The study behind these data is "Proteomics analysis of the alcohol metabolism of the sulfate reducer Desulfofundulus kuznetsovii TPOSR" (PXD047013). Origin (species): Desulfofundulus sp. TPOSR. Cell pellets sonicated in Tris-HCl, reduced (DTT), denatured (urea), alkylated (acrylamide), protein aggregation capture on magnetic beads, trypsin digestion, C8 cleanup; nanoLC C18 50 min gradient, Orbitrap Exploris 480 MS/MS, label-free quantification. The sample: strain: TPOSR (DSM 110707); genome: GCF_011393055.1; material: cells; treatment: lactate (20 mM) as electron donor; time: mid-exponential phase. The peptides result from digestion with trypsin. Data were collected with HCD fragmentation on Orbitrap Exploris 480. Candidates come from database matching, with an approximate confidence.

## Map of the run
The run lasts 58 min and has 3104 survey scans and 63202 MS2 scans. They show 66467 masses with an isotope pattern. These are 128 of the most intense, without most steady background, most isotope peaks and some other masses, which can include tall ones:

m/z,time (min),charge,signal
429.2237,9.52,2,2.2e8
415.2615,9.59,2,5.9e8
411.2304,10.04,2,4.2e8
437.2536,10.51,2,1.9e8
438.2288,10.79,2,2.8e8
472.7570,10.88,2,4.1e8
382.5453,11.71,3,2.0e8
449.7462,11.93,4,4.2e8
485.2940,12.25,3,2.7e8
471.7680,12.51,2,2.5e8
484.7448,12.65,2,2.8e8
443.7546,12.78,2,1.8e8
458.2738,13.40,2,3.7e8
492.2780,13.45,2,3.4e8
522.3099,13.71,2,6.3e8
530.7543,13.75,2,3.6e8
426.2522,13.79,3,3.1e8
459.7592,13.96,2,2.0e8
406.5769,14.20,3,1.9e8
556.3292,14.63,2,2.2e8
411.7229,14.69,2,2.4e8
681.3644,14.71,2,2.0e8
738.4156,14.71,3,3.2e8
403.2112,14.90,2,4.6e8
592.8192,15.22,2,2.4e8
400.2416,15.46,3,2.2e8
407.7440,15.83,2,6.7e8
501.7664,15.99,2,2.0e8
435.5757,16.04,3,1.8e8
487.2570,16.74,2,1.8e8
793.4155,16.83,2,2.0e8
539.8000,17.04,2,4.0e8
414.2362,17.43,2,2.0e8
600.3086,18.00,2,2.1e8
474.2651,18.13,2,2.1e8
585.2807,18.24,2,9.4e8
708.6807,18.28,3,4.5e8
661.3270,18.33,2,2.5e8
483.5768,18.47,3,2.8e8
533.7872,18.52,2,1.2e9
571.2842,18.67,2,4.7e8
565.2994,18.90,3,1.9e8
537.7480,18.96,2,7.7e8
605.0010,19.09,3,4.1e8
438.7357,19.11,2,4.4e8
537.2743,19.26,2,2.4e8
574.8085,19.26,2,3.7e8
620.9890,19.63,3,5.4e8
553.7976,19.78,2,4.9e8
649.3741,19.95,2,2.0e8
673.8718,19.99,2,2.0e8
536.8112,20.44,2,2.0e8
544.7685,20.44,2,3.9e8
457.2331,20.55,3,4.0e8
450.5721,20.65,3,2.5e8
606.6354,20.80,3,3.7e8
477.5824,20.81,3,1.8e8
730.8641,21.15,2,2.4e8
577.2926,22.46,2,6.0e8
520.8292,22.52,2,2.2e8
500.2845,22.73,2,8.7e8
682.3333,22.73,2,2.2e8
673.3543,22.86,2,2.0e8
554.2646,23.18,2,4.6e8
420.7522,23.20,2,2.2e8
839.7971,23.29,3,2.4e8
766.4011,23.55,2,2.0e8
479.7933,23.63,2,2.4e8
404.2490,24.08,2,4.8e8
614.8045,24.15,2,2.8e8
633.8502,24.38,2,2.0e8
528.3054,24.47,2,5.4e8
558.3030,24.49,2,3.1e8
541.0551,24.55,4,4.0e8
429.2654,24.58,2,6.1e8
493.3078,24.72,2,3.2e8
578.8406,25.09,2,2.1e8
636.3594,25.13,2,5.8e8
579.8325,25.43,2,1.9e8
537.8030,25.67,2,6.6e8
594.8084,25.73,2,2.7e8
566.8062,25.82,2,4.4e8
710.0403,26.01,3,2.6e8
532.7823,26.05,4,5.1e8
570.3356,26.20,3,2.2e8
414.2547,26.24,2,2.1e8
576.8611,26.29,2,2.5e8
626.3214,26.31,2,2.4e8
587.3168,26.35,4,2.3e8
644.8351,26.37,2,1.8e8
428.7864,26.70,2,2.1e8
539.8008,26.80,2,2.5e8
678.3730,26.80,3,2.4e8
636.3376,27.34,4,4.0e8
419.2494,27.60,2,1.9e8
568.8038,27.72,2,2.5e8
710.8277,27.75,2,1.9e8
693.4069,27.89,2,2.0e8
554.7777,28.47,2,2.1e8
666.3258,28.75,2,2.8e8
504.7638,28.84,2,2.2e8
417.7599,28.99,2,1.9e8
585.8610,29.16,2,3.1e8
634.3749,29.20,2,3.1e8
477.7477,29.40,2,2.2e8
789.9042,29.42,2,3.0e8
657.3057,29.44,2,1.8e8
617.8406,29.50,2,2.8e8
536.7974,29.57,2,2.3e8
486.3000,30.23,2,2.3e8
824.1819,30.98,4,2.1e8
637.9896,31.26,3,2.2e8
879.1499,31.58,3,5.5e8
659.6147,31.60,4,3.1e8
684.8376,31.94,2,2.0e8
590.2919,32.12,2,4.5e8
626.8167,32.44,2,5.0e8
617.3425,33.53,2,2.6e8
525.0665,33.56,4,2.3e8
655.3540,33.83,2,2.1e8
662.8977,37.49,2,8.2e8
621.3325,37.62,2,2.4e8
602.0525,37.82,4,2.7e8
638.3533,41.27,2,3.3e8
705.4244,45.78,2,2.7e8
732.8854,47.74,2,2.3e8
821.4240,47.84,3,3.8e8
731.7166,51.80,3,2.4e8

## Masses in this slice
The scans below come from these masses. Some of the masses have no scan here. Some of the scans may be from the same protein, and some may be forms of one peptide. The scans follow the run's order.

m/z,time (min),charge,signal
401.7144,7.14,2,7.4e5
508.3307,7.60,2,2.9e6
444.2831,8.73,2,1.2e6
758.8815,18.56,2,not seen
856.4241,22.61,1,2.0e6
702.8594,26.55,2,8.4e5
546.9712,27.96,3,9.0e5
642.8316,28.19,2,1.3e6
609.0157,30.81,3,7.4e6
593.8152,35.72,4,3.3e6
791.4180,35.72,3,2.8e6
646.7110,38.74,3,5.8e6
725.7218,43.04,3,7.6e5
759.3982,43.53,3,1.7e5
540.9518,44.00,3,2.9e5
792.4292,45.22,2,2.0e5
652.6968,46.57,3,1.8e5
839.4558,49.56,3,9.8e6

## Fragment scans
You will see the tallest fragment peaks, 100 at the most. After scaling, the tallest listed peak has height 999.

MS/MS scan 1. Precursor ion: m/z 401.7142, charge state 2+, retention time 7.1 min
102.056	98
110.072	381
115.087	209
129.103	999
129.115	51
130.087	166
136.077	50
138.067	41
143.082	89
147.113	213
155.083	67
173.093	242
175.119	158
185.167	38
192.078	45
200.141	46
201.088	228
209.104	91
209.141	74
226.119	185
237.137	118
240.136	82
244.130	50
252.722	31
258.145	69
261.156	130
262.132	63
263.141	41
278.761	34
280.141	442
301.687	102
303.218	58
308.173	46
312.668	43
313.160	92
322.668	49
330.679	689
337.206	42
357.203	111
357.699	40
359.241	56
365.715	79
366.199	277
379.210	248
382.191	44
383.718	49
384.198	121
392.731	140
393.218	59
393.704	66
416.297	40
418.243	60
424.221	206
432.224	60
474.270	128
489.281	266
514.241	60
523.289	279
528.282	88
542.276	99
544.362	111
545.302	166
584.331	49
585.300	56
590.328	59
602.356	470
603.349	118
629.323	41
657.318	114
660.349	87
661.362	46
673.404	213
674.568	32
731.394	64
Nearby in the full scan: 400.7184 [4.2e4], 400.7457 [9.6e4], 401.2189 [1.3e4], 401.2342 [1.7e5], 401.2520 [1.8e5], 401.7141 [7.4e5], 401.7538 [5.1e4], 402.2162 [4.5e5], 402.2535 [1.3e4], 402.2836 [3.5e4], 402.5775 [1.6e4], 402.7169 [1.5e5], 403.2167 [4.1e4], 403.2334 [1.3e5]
Fragment ions: 147.113 is y1; 261.156 is y2; 424.221 is y3; 523.289 is y4; 660.349 is y5; 330.679 is y5(2+); 731.394 is y6; 366.199 is y6(2+); 143.082 is b2; 280.141 is b3; 379.210 is b4; 542.276 is b5; 129.103 is y1-18; 130.087 is y1-17; 244.130 is y2-17; 262.132 is b3-18; 115.087 is a2; 308.173 is int. AHV; 514.241 is int. HVYN; 110.072 is immonium H; 136.077 is immonium Y
Likeliest peptide: AAHVYNK
ID confidence: very high
Also possible: none found
Protein: Radical SAM core domain-containing protein (SAMN02745219_00865, A0A1M6D8U2, Desulfofundulus thermosubterraneus)

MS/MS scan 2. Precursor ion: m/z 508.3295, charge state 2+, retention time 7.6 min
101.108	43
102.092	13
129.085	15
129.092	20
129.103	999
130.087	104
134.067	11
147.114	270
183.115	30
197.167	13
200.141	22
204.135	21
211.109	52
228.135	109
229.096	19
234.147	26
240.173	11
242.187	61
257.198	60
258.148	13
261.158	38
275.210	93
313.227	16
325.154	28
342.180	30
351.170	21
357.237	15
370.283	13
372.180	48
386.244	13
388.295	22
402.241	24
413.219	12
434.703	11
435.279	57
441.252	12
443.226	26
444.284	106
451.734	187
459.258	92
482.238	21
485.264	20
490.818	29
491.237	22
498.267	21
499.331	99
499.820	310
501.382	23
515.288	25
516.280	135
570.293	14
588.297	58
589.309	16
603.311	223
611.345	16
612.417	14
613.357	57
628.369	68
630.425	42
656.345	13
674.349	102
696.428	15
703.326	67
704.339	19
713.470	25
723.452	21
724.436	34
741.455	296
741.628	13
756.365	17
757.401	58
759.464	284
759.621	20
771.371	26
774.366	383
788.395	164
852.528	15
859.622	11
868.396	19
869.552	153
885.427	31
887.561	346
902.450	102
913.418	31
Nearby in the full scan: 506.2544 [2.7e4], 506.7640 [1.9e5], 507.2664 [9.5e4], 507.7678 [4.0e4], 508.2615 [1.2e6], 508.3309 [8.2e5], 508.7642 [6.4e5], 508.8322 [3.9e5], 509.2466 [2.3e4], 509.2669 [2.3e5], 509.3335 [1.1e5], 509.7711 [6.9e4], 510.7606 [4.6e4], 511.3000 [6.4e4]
Fragment ions: 147.114 is y1; 275.210 is y2; 388.295 is y3; 501.382 is y4; 630.425 is y5; 759.464 is y6; 887.561 is y7; 444.284 is y7(2+); 257.198 is b2; 386.244 is b3; 515.288 is b4; 258.148 is b4(2+); 628.369 is b5; 741.455 is b6; 869.552 is b7; 435.279 is b7(2+); 129.103 is y1-18; 130.087 is y1-17; 370.283 is y3-18; 612.417 is y5-18; 240.173 is b2-17; 498.267 is b4-17; 611.345 is b5-17; 723.452 is b6-18; 724.436 is b6-17; 852.528 is b7-17; 101.108 is a1; 499.331 is prec-18(2+); 499.820 is prec-17(2+); 242.187 is int. LK; 372.180 is int. EEL; 485.264 is int. EELL
Likeliest peptide: KKEELLKK
ID confidence: very high
Also possible: none found
Protein: Pyruvate, phosphate dikinase (SAMN02745219_00017, A0A1M6A5N3, Desulfofundulus thermosubterraneus)
Likely interfering peptide: LNNASGPTGGK/2 at m/z 508.26, with 204.135 is y2; 228.135 is b2; 261.158 is y3; 342.180 is b3; 413.219 is b4; 459.258 is y5; 516.280 is y6; 603.311 is y7; 674.349 is y8; 788.395 is y9

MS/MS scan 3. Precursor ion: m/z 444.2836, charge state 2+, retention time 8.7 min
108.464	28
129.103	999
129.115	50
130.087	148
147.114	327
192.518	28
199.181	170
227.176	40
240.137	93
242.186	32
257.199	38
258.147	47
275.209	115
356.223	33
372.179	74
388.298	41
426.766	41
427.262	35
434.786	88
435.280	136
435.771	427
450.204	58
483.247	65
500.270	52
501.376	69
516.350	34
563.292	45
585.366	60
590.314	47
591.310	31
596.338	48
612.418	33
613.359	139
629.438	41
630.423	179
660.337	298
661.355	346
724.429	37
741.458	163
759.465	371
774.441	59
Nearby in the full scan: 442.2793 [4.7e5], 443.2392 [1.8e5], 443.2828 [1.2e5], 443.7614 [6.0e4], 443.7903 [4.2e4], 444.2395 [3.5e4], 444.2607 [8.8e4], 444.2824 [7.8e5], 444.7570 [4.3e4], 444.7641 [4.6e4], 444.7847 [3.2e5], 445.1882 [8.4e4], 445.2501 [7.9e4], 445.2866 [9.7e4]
Relative to scan 2, this peptide measures about 128.09 Da lighter. Recurring here: scan 2's y1, y2, y3, y4, y5 and y6. Shifted by that mass: scan 2's b3 to 258.147 (b2 here), b5 to 500.270 (b4 here), b6 to 613.359 (b5 here), b7 to 741.458 (b6 here).
Fragment ions: 147.114 is y1; 275.209 is y2; 388.298 is y3; 501.376 is y4; 630.423 is y5; 759.465 is y6; 258.147 is b2; 500.270 is b4; 613.359 is b5; 741.458 is b6; 129.103 is y1-18; 130.087 is y1-17; 257.199 is y2-18; 612.418 is y5-18; 240.137 is b2-18; 483.247 is b4-17; 596.338 is b5-17; 724.429 is b6-17; 585.366 is a5; 435.280 is prec-18(2+); 435.771 is prec-17(2+); 199.181 is int. LL-28; 227.176 is int. LL; 242.186 is int. LK; 356.223 is int. ELL; 372.179 is int. EEL
Likeliest peptide: KEELLKK
ID confidence: very high
Also possible: none found
Protein: Pyruvate, phosphate dikinase (SAMN02745219_00017, A0A1M6A5N3, Desulfofundulus thermosubterraneus)

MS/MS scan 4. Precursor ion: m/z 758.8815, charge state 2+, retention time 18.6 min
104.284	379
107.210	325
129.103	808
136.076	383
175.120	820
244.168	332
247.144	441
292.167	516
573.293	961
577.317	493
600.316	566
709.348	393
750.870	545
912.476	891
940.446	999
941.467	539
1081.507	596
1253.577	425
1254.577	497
Fragment ions: 175.120 is y1; 600.316 is y4; 940.446 is y8; 247.144 is b2; 577.317 is b5; 1253.577 is y11-17; 136.076 is immonium Y; 1254.577 is y11-17 13C
Likeliest peptide: FVSSRPGGEYYVR
ID confidence: high
Also possible: none found
Protein: Radical SAM core domain-containing protein (SAMN02745219_00865, A0A1M6D8U2, Desulfofundulus thermosubterraneus)

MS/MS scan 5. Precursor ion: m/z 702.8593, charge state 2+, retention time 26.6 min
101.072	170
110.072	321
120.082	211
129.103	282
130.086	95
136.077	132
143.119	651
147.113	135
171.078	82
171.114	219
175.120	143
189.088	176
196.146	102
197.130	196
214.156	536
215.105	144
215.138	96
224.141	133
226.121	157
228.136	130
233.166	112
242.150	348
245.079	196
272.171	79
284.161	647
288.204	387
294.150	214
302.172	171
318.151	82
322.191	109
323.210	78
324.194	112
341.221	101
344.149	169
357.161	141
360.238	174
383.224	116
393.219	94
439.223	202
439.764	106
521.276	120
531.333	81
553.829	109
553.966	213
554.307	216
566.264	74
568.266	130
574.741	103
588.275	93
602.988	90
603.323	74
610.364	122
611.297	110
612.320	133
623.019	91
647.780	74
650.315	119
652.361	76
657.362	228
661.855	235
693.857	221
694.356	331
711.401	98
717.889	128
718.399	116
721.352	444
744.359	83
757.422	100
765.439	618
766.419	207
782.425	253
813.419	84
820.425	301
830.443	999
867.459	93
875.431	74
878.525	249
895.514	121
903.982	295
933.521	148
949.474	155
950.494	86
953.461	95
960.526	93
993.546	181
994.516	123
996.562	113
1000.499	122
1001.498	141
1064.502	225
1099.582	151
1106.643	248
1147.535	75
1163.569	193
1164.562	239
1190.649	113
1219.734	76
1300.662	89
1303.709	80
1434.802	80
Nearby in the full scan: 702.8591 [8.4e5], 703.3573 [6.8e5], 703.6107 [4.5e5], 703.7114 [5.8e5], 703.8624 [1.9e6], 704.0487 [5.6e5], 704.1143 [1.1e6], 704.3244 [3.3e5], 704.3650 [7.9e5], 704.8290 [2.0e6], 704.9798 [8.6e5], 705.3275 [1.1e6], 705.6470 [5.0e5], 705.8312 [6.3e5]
Fragment ions: 147.113 is y1; 294.150 is y2; 393.219 is y3; 521.276 is y4; 650.315 is y5; 721.352 is y6; 820.425 is y7; 949.474 is y8; 1064.502 is y9; 1163.569 is y10; 242.150 is b2; 341.221 is b3; 129.103 is y1-18; 130.086 is y1-17; 657.362 is y6-64; 1000.499 is y9-64; 224.141 is b2-18; 323.210 is b3-18; 324.194 is b3-17; 439.223 is b4-17; 568.266 is b5-17; 101.072 is a1; 214.156 is a2; 693.857 is prec-18(2+); 694.356 is prec-17(2+); 344.149 is int. VDE; 1001.498 is y9-64 13C; 1164.562 is y10 13C
Likeliest peptide: QLVDEVAEQVM[+15.9949]K
ID confidence: very high
Also possible: none found
Protein: Pyruvate, phosphate dikinase (SAMN02745219_00017, A0A1M6A5N3, Desulfofundulus thermosubterraneus)
Likely interfering peptide: GLM[+15.9949]TTVHSYTNDQQILDLPHKDLR/4 at m/z 703.61, with 171.114 is b2; 175.120 is y1; 288.204 is y2; 318.151 is b3; 765.439 is y6; 878.525 is y7; 993.546 is y8; 1106.643 is y9

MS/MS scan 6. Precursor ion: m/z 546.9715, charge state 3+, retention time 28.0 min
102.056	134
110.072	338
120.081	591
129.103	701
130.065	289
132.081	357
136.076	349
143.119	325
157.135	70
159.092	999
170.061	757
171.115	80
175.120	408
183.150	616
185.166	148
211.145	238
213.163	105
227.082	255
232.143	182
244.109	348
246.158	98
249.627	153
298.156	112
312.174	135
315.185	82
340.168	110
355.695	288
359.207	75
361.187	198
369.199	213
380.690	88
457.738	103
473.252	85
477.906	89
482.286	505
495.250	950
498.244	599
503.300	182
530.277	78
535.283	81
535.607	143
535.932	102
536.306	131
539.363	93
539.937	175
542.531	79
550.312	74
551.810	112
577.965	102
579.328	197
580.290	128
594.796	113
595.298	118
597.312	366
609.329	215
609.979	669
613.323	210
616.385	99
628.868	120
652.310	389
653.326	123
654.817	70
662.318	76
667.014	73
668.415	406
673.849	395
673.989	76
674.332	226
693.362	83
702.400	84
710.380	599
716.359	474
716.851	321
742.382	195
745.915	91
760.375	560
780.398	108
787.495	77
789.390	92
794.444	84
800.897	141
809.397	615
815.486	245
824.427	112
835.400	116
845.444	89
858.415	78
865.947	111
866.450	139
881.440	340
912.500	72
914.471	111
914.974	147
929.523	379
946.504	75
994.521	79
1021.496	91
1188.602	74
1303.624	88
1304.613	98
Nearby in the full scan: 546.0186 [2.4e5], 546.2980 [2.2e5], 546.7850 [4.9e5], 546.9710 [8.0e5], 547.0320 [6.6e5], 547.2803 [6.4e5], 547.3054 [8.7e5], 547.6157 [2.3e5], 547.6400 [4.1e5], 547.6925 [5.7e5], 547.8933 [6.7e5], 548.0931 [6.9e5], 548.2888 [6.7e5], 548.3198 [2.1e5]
Fragment ions: 175.120 is y1; 312.174 is y2; 369.199 is y3; 482.286 is y4; 613.323 is y5; 710.380 is y6; 355.695 is y6(2+); 824.427 is y7; 539.363 is b5; 668.415 is b6; 815.486 is b7; 929.523 is b8; 693.362 is y6-17; 912.500 is b8-17; 102.056 is immonium E; 110.072 is immonium H; 120.081 is immonium F
Likeliest peptide: VRVLAEFNPMLGHR
ID confidence: very high
Also possible: none found
Protein: Pyruvate, phosphate dikinase (SAMN02745219_00017, A0A1M6A5N3, Desulfofundulus thermosubterraneus)
Likely interfering peptide: WGLPIWKDENGKYVHEGR/4 at m/z 546.78, with 232.143 is y2; 244.109 is b2; 361.187 is y3; 498.244 is y4; 597.312 is y5; 760.375 is y6

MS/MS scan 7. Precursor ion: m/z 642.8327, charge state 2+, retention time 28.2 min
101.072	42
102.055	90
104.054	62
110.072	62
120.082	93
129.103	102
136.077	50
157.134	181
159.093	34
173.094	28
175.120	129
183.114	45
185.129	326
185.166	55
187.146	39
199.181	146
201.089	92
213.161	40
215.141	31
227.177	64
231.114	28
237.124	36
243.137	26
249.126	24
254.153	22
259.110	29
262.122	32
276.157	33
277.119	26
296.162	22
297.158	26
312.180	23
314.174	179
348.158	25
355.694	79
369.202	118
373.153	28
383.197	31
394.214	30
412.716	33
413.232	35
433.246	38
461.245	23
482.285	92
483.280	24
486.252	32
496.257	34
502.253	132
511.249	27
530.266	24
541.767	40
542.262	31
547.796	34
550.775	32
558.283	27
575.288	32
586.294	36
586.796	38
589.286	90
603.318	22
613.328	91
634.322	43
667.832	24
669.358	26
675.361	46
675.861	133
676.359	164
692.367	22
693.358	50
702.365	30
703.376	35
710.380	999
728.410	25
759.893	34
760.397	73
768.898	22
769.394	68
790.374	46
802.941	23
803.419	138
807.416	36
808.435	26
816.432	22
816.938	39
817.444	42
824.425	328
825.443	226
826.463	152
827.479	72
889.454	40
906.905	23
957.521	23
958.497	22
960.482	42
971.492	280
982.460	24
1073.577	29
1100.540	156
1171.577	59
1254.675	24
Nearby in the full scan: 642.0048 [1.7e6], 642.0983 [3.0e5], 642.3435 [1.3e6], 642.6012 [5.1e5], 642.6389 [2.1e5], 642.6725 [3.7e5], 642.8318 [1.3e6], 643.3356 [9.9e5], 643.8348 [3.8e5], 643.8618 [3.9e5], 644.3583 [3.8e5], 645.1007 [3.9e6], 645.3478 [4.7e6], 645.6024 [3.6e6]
Against scan 6, this peptide measures about 354.24 Da lighter. The peaks in common include that scan's y1, y2, y3, y4, y5, y6, y6(2+) and y7. Moved by the same mass: scan 6's b6 to 314.174 (b3 here), b7 to 461.245 (b4 here), b8 to 575.288 (b5 here).
Fragment ions: 175.120 is y1; 312.180 is y2; 369.202 is y3; 482.285 is y4; 613.328 is y5; 710.380 is y6; 355.694 is y6(2+); 824.425 is y7; 412.716 is y7(2+); 971.492 is y8; 486.252 is y8(2+); 1100.540 is y9; 550.775 is y9(2+); 1171.577 is y10; 586.294 is y10(2+); 185.129 is b2; 314.174 is b3; 461.245 is b4; 575.288 is b5; 693.358 is y6-17; 541.767 is y9-18(2+); 542.262 is y9-17(2+); 296.162 is b3-18; 157.134 is a2; 433.246 is a4; 634.322 is prec-17(2+); 173.094 is int. AE-28; 201.089 is int. AE; 249.126 is int. EF-28; 259.110 is int. EF-18; 262.122 is int. FN; 277.119 is int. EF; 348.158 is int. AEF; 102.055 is immonium E; 104.054 is immonium M; 110.072 is immonium H; 120.082 is immonium F; 586.796 is y10(2+) 13C
Likeliest peptide: LAEFNPMLGHR
ID confidence: very high
Also possible: none found
Protein: Pyruvate, phosphate dikinase (SAMN02745219_00017, A0A1M6A5N3, Desulfofundulus thermosubterraneus)

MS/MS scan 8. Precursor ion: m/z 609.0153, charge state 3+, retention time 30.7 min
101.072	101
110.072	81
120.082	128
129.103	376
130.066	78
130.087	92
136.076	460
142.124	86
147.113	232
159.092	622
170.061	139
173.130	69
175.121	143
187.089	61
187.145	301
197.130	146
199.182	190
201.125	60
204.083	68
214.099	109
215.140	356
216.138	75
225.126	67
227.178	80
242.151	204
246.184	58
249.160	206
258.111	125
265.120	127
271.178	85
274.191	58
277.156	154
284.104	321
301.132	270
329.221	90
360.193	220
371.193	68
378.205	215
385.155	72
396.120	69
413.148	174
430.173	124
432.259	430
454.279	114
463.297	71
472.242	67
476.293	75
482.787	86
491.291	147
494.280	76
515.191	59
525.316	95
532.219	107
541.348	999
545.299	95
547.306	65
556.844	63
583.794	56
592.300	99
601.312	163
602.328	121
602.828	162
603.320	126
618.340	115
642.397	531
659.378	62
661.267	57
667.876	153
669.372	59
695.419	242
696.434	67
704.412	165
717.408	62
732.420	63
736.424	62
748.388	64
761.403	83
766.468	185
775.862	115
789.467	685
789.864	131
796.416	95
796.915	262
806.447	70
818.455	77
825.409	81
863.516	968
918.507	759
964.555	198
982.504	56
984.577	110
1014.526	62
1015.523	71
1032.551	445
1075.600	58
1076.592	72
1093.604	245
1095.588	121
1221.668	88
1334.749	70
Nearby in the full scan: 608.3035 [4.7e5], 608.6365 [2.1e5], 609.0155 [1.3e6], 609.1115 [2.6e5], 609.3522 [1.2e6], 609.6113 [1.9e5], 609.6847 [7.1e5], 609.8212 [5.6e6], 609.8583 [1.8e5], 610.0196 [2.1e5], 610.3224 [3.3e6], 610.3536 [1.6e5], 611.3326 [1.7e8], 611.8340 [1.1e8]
Fragment ions: 147.113 is y1; 246.184 is y2; 454.279 is y4; 525.316 is y5; 695.419 is y7; 766.468 is y8; 863.516 is y9; 432.259 is y9(2+); 964.555 is y10; 482.787 is y10(2+); 1093.604 is y11; 547.306 is y11(2+); 1221.668 is y12; 1334.749 is y13; 667.876 is y13(2+); 215.140 is b2; 378.205 is b3; 491.291 is b4; 732.420 is b6; 129.103 is y1-18; 130.087 is y1-17; 1075.600 is y11-18; 1076.592 is y11-17; 602.328 is y12-18(2+); 602.828 is y12-17(2+); 197.130 is b2-18; 360.193 is b3-18; 187.145 is a2; 463.297 is a4; 242.151 is int. AGL; 371.193 is int. LQE; 472.242 is int. LQET; 101.072 is immonium Q; 110.072 is immonium H; 136.076 is immonium Y
Likeliest peptide: ITYILQETPAGLAHAVK
ID confidence: very high
Also possible: none found
Protein: Glucose-1-phosphate thymidylyltransferase (SAMN02745219_01293, A0A1M6EVI1, Desulfofundulus thermosubterraneus)

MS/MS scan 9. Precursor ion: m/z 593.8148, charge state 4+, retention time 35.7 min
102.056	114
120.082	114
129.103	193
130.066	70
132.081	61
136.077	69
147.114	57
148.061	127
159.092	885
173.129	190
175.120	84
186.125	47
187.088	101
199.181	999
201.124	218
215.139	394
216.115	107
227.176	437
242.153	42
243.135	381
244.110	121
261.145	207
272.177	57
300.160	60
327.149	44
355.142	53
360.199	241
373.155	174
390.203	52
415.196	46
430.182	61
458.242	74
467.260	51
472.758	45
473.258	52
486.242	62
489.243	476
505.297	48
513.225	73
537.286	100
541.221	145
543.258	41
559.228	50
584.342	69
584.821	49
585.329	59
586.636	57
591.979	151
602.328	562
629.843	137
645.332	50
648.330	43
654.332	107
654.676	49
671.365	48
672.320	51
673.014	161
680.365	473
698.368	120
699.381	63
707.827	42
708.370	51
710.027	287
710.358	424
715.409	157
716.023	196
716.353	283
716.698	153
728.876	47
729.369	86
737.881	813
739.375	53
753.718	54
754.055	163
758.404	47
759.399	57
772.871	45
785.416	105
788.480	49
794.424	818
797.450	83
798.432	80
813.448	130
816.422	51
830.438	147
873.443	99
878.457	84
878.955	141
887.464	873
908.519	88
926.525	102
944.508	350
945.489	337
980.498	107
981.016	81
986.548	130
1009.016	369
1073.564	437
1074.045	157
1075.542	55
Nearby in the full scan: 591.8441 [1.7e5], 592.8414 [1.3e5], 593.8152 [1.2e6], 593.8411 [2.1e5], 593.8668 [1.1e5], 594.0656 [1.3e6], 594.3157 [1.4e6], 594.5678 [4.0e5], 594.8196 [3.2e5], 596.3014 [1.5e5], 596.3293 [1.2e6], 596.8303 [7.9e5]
Fragment ions: 175.120 is y1; 360.199 is y3; 489.243 is y4; 602.328 is y5; 715.409 is y6; 830.438 is y7; 1073.564 is y9; 537.286 is y9(2+); 629.843 is y11(2+); 680.365 is y12(2+); 737.881 is y13(2+); 794.424 is y14(2+); 887.464 is y15(2+); 591.979 is y15(3+); 980.498 is y16(2+); 1009.016 is y17(2+); 673.014 is y17(3+); 716.023 is y18(3+); 753.718 is y19(3+); 227.176 is b2; 671.365 is y12-18(2+); 728.876 is y13-18(2+); 729.369 is y13-17(2+); 785.416 is y14-18(2+); 878.457 is y15-18(2+); 878.955 is y15-17(2+); 199.181 is a2; 186.125 is int. GK; 215.139 is int. LE-28; 216.115 is int. GW-28; 243.135 is int. LE; 244.110 is int. GW; 355.142 is int. EGW-18; 373.155 is int. EGW; 415.196 is int. WLD; 559.228 is int. EGWW; 102.056 is immonium E; 159.092 is immonium W; 716.353 is y18(3+) 13C
Likeliest peptide: ILEGWWLDTGKKDDILEANR
ID confidence: very high
Also possible: none found
Protein: Glucose-1-phosphate thymidylyltransferase (SAMN02745219_01293, A0A1M6EVI1, Desulfofundulus thermosubterraneus)

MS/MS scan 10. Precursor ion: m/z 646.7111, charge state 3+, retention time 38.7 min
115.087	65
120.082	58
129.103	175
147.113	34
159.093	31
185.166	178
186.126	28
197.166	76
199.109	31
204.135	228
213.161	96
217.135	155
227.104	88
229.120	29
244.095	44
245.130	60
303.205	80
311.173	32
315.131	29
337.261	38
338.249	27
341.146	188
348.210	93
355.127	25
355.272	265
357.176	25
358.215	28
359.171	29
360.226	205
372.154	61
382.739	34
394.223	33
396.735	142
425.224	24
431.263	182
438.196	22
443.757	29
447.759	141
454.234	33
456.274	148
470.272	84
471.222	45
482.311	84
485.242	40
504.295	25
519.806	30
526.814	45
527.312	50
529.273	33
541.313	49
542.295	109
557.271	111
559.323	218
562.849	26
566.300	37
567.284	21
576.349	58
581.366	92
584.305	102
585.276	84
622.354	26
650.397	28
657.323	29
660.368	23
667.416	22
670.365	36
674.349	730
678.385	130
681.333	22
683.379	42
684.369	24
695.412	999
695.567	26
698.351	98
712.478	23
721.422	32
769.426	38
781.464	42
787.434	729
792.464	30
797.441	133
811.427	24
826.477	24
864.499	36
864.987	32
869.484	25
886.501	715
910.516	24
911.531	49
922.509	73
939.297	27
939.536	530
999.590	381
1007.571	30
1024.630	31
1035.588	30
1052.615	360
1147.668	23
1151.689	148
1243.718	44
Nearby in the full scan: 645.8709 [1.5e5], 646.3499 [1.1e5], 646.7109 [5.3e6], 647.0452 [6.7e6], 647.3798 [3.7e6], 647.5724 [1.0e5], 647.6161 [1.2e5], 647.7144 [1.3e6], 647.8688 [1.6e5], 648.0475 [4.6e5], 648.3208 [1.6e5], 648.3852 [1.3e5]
Fragment ions: 147.113 is y1; 204.135 is y2; 303.205 is y3; 360.226 is y4; 431.263 is y5; 559.323 is y6; 674.349 is y7; 787.434 is y8; 394.223 is y8(2+); 886.501 is y9; 443.757 is y9(2+); 999.590 is y10; 1243.718 is y12; 622.354 is y12(2+); 355.272 is b3; 581.366 is b5; 695.412 is b6; 348.210 is b6(2+); 792.464 is b7; 396.735 is b7(2+); 939.536 is b8; 470.272 is b8(2+); 1052.615 is b9; 526.814 is b9(2+); 1151.689 is b10; 576.349 is b10(2+); 129.103 is y1-18; 186.126 is y2-18; 542.295 is y6-17; 657.323 is y7-17; 769.426 is y8-18; 869.484 is y9-17; 337.261 is b3-18; 338.249 is b3-17; 678.385 is b6-17; 922.509 is b8-17; 1035.588 is b9-17; 667.416 is a6; 1024.630 is a9; 185.166 is int. IV-28; 199.109 is int. PE-28; 213.161 is int. IV; 217.135 is int. PF-28; 227.104 is int. PE; 229.120 is int. LD; 244.095 is int. EN; 245.130 is int. PF; 315.131 is int. DQA; 341.146 is int. PEN; 357.176 is int. LDQ; 358.215 is int. PFI; 359.171 is int. NPF; 372.154 is int. DQAG; 454.234 is int. LPEN; 698.351 is int. PENPFI; 120.082 is immonium F; 527.312 is b9(2+) 13C
Likeliest peptide: KILPENPFIVLDQAGVGK
ID confidence: very high
Also possible: none found
Protein: Pyruvate, phosphate dikinase (SAMN02745219_00017, A0A1M6A5N3, Desulfofundulus thermosubterraneus)

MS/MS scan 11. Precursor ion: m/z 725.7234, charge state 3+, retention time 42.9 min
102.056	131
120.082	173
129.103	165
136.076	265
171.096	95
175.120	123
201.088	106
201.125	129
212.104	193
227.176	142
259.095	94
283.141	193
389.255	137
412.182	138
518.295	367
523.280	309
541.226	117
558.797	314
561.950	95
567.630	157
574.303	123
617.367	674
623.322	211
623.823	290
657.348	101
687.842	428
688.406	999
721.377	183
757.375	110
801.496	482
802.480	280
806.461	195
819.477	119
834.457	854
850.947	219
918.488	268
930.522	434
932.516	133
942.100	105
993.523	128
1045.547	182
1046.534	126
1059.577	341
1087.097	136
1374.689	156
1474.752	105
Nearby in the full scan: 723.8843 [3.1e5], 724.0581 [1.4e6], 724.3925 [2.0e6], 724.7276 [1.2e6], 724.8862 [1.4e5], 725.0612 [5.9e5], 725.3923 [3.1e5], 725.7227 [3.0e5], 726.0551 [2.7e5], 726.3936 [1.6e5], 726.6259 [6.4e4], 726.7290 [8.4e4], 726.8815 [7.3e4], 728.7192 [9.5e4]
Fragment ions: 175.120 is y1; 389.255 is y3; 518.295 is y4; 617.367 is y5; 688.406 is y6; 801.496 is y7; 930.522 is y8; 1059.577 is y9; 574.303 is b5; 721.377 is b6; 834.457 is b7; 1045.547 is b9; 523.280 is b9(2+); 558.797 is b10(2+); 623.322 is b11(2+); 1374.689 is b12; 687.842 is b12(2+); 806.461 is a7; 201.088 is int. AE; 212.104 is int. PN; 259.095 is int. EE; 283.141 is int. PNA; 541.226 is int. PNAEE; 102.056 is immonium E; 120.082 is immonium F; 623.823 is b11(2+) 13C
Likeliest peptide: PPLHEFLPNAEELAVEITR
ID confidence: very high
Also possible: none found
Protein: Pyruvate, phosphate dikinase (SAMN02745219_00017, A0A1M6A5N3, Desulfofundulus thermosubterraneus)

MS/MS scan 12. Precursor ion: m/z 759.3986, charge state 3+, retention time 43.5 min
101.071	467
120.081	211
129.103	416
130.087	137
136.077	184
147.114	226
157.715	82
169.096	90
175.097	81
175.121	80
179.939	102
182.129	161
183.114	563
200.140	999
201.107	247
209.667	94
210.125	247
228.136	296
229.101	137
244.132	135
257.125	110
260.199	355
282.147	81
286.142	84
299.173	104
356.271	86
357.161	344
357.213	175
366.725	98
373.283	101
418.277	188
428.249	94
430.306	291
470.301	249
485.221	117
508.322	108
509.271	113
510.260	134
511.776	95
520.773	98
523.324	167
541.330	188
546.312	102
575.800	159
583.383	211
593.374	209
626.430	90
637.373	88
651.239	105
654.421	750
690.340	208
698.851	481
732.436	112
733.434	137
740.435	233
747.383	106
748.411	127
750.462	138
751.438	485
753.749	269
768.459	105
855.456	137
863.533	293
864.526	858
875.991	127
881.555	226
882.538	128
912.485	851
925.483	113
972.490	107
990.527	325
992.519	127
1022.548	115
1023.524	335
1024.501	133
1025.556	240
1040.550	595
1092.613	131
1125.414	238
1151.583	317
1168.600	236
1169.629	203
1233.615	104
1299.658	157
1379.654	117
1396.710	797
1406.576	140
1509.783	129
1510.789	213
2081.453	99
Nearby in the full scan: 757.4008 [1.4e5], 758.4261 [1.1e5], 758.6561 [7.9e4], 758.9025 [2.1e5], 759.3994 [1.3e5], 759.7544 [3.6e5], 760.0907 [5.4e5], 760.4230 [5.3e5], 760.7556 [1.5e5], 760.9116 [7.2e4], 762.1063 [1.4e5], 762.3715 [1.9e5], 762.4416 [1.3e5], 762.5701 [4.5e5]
Fragment ions: 147.114 is y1; 260.199 is y2; 373.283 is y3; 430.306 is y4; 593.374 is y5; 740.435 is y6; 855.456 is y7; 912.485 is y8; 1040.550 is y9; 520.773 is y9(2+); 1168.600 is y10; 1299.658 is y11; 1396.710 is y12; 698.851 is y12(2+); 1509.783 is y13; 875.991 is y15(2+); 1025.556 is y18(2+); 129.103 is y1-18; 130.087 is y1-17; 1022.548 is y9-18; 1023.524 is y9-17; 511.776 is y9-18(2+); 1151.583 is y10-17; 575.800 is y10-18(2+); 1379.654 is y12-17; 690.340 is y12-17(2+); 357.161 is int. PMQ; 357.213 is int. LDK; 470.301 is int. LDKL; 485.221 is int. PMQQ; 101.071 is immonium Q; 120.081 is immonium F; 136.077 is immonium Y; 1510.789 is y13 13C
Likeliest peptide: [-17.0265]-QDALDKLLPMQQGDFYGILK
ID confidence: very high
Also possible: none found
Protein: Pyruvate, phosphate dikinase (SAMN02745219_00017, A0A1M6A5N3, Desulfofundulus thermosubterraneus)

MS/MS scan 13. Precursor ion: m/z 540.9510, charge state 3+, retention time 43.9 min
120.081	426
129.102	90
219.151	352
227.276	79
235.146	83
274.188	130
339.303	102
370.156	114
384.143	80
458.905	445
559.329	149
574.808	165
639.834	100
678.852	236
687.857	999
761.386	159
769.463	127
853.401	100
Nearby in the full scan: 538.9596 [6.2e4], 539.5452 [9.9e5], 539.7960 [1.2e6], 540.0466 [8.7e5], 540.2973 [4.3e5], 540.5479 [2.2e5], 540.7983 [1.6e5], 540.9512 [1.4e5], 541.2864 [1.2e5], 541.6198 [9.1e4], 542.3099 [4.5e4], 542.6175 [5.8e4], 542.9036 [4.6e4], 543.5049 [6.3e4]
Fragment ions: 274.188 is y2; 559.329 is y5; 769.463 is y7; 574.808 is y10(2+); 687.857 is y12(2+); 458.905 is y12(3+); 761.386 is y13(2+); 678.852 is y12-18(2+); 219.151 is a2; 120.081 is immonium F
Likeliest peptide: VFPEVEIPLVGEVR plus a calcium ion in place of two protons (+37.947 Da), site not determined
ID confidence: low
Also possible: none found
Protein: Pyruvate, phosphate dikinase (SAMN02745219_00017, A0A1M6A5N3, Desulfofundulus thermosubterraneus), if the peptide is right

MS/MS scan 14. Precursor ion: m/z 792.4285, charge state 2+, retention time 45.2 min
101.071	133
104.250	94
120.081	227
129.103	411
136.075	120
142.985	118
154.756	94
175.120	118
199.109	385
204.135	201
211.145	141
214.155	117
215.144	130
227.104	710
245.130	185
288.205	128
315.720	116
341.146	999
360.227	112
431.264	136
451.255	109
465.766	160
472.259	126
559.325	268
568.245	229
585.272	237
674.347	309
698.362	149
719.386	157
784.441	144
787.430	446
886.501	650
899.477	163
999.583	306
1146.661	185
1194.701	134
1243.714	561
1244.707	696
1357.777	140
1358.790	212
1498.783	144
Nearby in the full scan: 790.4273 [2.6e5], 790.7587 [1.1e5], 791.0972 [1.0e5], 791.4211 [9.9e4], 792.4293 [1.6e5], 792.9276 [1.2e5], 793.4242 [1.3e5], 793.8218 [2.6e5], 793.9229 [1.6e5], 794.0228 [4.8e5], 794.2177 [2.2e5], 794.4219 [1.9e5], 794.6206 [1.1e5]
Compared with scan 10, this peptide measures about 354.27 Da lighter. Recurring here: scan 10's y4, y5, y6, y7, y8, y9, y10 and y12. Moved by the same mass: scan 10's b5 to 227.104 (b2 here), b6 to 341.146 (b3 here), b8 to 585.272 (b5 here), b9 to 698.362 (b6 here).
Fragment ions: 204.135 is y2; 360.227 is y4; 431.264 is y5; 559.325 is y6; 674.347 is y7; 787.430 is y8; 886.501 is y9; 999.583 is y10; 1146.661 is y11; 1243.714 is y12; 1357.777 is y13; 227.104 is b2; 341.146 is b3; 585.272 is b5; 698.362 is b6; 129.103 is y1-18; 568.245 is b5-17; 199.109 is a2; 245.130 is int. PF; 472.259 is int. NPFI; 101.071 is immonium Q; 120.081 is immonium F; 1244.707 is y12 13C; 1358.790 is y13 13C
Likeliest peptide: PENPFIVLDQAGVGK
ID confidence: very high
Also possible: none found
Protein: Pyruvate, phosphate dikinase (SAMN02745219_00017, A0A1M6A5N3, Desulfofundulus thermosubterraneus)

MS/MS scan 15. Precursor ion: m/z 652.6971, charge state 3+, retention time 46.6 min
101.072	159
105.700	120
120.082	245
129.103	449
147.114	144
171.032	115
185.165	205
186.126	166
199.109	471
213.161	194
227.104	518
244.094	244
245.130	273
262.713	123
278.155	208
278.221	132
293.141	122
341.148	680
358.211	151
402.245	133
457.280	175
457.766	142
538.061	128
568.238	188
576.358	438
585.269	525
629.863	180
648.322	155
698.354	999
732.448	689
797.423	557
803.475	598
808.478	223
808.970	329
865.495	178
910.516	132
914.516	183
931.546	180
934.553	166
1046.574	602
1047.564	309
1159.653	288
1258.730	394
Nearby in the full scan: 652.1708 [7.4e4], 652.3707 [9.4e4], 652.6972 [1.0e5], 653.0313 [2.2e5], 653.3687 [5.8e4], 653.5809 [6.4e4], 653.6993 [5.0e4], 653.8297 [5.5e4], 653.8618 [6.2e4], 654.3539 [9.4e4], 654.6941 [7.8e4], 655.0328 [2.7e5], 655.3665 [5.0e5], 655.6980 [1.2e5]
Compared with scan 14, this peptide measures about 372.23 Da heavier. The peaks in common include that scan's b2, b3, b5 and b6. Shifted by that mass: that scan's y2 to 576.358 (y5 here), y4 to 732.448 (y7 here), y6 to 931.546 (y9 here), y7 to 1046.574 (y10 here), y8 to 1159.653 (y11 here).
Fragment ions: 147.114 is y1; 278.155 is y2; 576.358 is y5; 732.448 is y7; 402.245 is y8(2+); 931.546 is y9; 1046.574 is y10; 1159.653 is y11; 1258.730 is y12; 629.863 is y12(2+); 808.478 is y15(2+); 865.495 is y16(2+); 227.104 is b2; 341.148 is b3; 585.269 is b5; 698.354 is b6; 797.423 is b7; 910.516 is b8; 129.103 is y1-18; 358.211 is y7-17(2+); 914.516 is y9-17; 457.766 is y9-17(2+); 568.238 is b5-17; 199.109 is a2; 185.165 is int. IV-28; 186.126 is int. GK; 213.161 is int. IV; 244.094 is int. EN; 245.130 is int. PF; 101.072 is immonium Q; 120.082 is immonium F
Likeliest peptide: PENPFIVLDQAGVGKLMK
ID confidence: very high
Also possible: none found
Protein: Pyruvate, phosphate dikinase (SAMN02745219_00017, A0A1M6A5N3, Desulfofundulus thermosubterraneus)

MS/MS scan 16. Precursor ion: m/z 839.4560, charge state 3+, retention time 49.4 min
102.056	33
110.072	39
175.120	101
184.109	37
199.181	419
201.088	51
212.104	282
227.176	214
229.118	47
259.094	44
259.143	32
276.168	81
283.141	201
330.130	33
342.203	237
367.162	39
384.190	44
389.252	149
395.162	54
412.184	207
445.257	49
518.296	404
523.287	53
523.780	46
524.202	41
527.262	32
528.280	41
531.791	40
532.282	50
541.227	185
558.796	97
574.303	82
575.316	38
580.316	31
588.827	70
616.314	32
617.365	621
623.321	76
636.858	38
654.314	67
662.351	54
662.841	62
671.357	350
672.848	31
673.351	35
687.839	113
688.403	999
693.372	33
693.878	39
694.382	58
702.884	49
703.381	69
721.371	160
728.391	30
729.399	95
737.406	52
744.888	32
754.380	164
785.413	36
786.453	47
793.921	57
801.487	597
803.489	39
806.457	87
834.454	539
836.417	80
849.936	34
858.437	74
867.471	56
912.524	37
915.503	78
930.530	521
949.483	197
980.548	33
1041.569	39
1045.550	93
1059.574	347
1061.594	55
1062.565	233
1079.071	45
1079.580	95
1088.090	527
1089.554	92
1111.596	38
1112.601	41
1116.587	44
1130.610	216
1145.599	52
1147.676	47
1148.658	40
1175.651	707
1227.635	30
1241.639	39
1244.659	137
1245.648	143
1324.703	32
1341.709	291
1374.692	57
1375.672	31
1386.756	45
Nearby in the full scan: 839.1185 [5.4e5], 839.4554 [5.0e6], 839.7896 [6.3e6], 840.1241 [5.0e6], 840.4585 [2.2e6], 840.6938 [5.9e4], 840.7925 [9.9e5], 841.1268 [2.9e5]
Against scan 11, this peptide measures about 341.20 Da heavier. Recurring here: scan 11's y1, y3, y4, y5, y6, y7, y8 and y9. Shifted by that mass, divided by the ion's charge: scan 11's b5 to 915.503 (b8 here), b6 to 1062.565 (b9 here), b7 to 1175.651 (b10 here), b9 to 1386.756 (b12 here), b9(2+) to 693.878 (b12(2+) here).
Fragment ions: 175.120 is y1; 276.168 is y2; 389.252 is y3; 518.296 is y4; 617.365 is y5; 688.403 is y6; 801.487 is y7; 930.530 is y8; 1059.574 is y9; 1130.610 is y10; 1244.659 is y11; 1341.709 is y12; 671.357 is y12(2+); 1088.090 is y19(2+); 1145.599 is y20(2+); 227.176 is b2; 342.203 is b3; 786.453 is b7; 915.503 is b8; 1062.565 is b9; 531.791 is b9(2+); 1175.651 is b10; 636.858 is b11(2+); 1386.756 is b12; 693.878 is b12(2+); 729.399 is b13(2+); 793.921 is b14(2+); 858.437 is b15(2+); 259.143 is y2-17; 912.524 is y8-18; 1041.569 is y9-18; 1112.601 is y10-18; 1227.635 is y11-17; 662.351 is y12-18(2+); 662.841 is y12-17(2+); 1079.071 is y19-18(2+); 785.413 is b14-17(2+); 849.936 is b15-17(2+); 199.181 is a2; 184.109 is int. PN-28; 201.088 is int. AE; 212.104 is int. PN; 229.118 is int. LD; 259.094 is int. EE; 283.141 is int. PNA; 330.130 is int. AEE; 412.184 is int. PNAE; 445.257 is int. PPLH; 527.262 is int. LHEF; 541.227 is int. PNAEE; 574.303 is int. PPLHE; 654.314 is int. PNAEEL; 721.371 is int. PPLHEF; 737.406 is int. PLHEFL; 102.056 is immonium E; 110.072 is immonium H; 694.382 is b12(2+) 13C; 1079.580 is y19-18(2+) 13C
Likeliest peptide: LLDPPLHEFLPNAEELAVEITR
ID confidence: very high
Also possible: none found
Protein: Pyruvate, phosphate dikinase (SAMN02745219_00017, A0A1M6A5N3, Desulfofundulus thermosubterraneus)

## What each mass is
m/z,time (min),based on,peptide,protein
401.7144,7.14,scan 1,AAHVYNK,Radical SAM core domain-containing protein (A0A1M6D8U2)
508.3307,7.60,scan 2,KKEELLKK,"Pyruvate, phosphate dikinase (A0A1M6A5N3)"
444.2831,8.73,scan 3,KEELLKK,"Pyruvate, phosphate dikinase (A0A1M6A5N3)"
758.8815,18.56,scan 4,FVSSRPGGEYYVR,Radical SAM core domain-containing protein (A0A1M6D8U2)
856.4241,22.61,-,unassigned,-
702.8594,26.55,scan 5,QLVDEVAEQVM[+15.9949]K,"Pyruvate, phosphate dikinase (A0A1M6A5N3)"
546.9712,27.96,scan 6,VRVLAEFNPMLGHR,"Pyruvate, phosphate dikinase (A0A1M6A5N3)"
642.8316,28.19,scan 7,LAEFNPMLGHR,"Pyruvate, phosphate dikinase (A0A1M6A5N3)"
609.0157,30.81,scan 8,ITYILQETPAGLAHAVK,Glucose-1-phosphate thymidylyltransferase (A0A1M6EVI1)
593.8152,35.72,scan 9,ILEGWWLDTGKKDDILEANR,Glucose-1-phosphate thymidylyltransferase (A0A1M6EVI1)
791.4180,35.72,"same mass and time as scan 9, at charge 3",ILEGWWLDTGKKDDILEANR,Glucose-1-phosphate thymidylyltransferase (A0A1M6EVI1)
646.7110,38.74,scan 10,KILPENPFIVLDQAGVGK,"Pyruvate, phosphate dikinase (A0A1M6A5N3)"
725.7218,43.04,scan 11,PPLHEFLPNAEELAVEITR,"Pyruvate, phosphate dikinase (A0A1M6A5N3)"
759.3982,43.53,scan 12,[-17.0265]-QDALDKLLPMQQGDFYGILK,"Pyruvate, phosphate dikinase (A0A1M6A5N3)"
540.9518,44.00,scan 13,VFPEVEIPLVGEVR with a calcium ion in place of two protons (+37.947 Da) (unlocalised) (only a guess),"Pyruvate, phosphate dikinase (A0A1M6A5N3), if the peptide is right"
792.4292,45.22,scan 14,PENPFIVLDQAGVGK,"Pyruvate, phosphate dikinase (A0A1M6A5N3)"
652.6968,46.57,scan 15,PENPFIVLDQAGVGKLMK,"Pyruvate, phosphate dikinase (A0A1M6A5N3)"
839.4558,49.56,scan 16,LLDPPLHEFLPNAEELAVEITR,"Pyruvate, phosphate dikinase (A0A1M6A5N3)"

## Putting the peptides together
- Scans 1 and 4: 2 peptides of Radical SAM core domain-containing protein (SAMN02745219_00865, A0A1M6D8U2, Desulfofundulus thermosubterraneus). These scans cover residues 238-250 and 388-394 of its 451 residues.
- Scans 2, 3, 5, 6, 7, 10, 11, 12, 14, 15 and 16: 11 peptides of Pyruvate, phosphate dikinase (SAMN02745219_00017, A0A1M6A5N3, Desulfofundulus thermosubterraneus). These scans cover residues 586-605, 616-637, 650-671, 724-735 and 799-819 of its 880 residues. Scan 13 may belong here too.
- Scans 8 and 9: 2 peptides of Glucose-1-phosphate thymidylyltransferase (SAMN02745219_01293, A0A1M6EVI1, Desulfofundulus thermosubterraneus). These scans cover residues 75-91 and 214-233 of its 355 residues.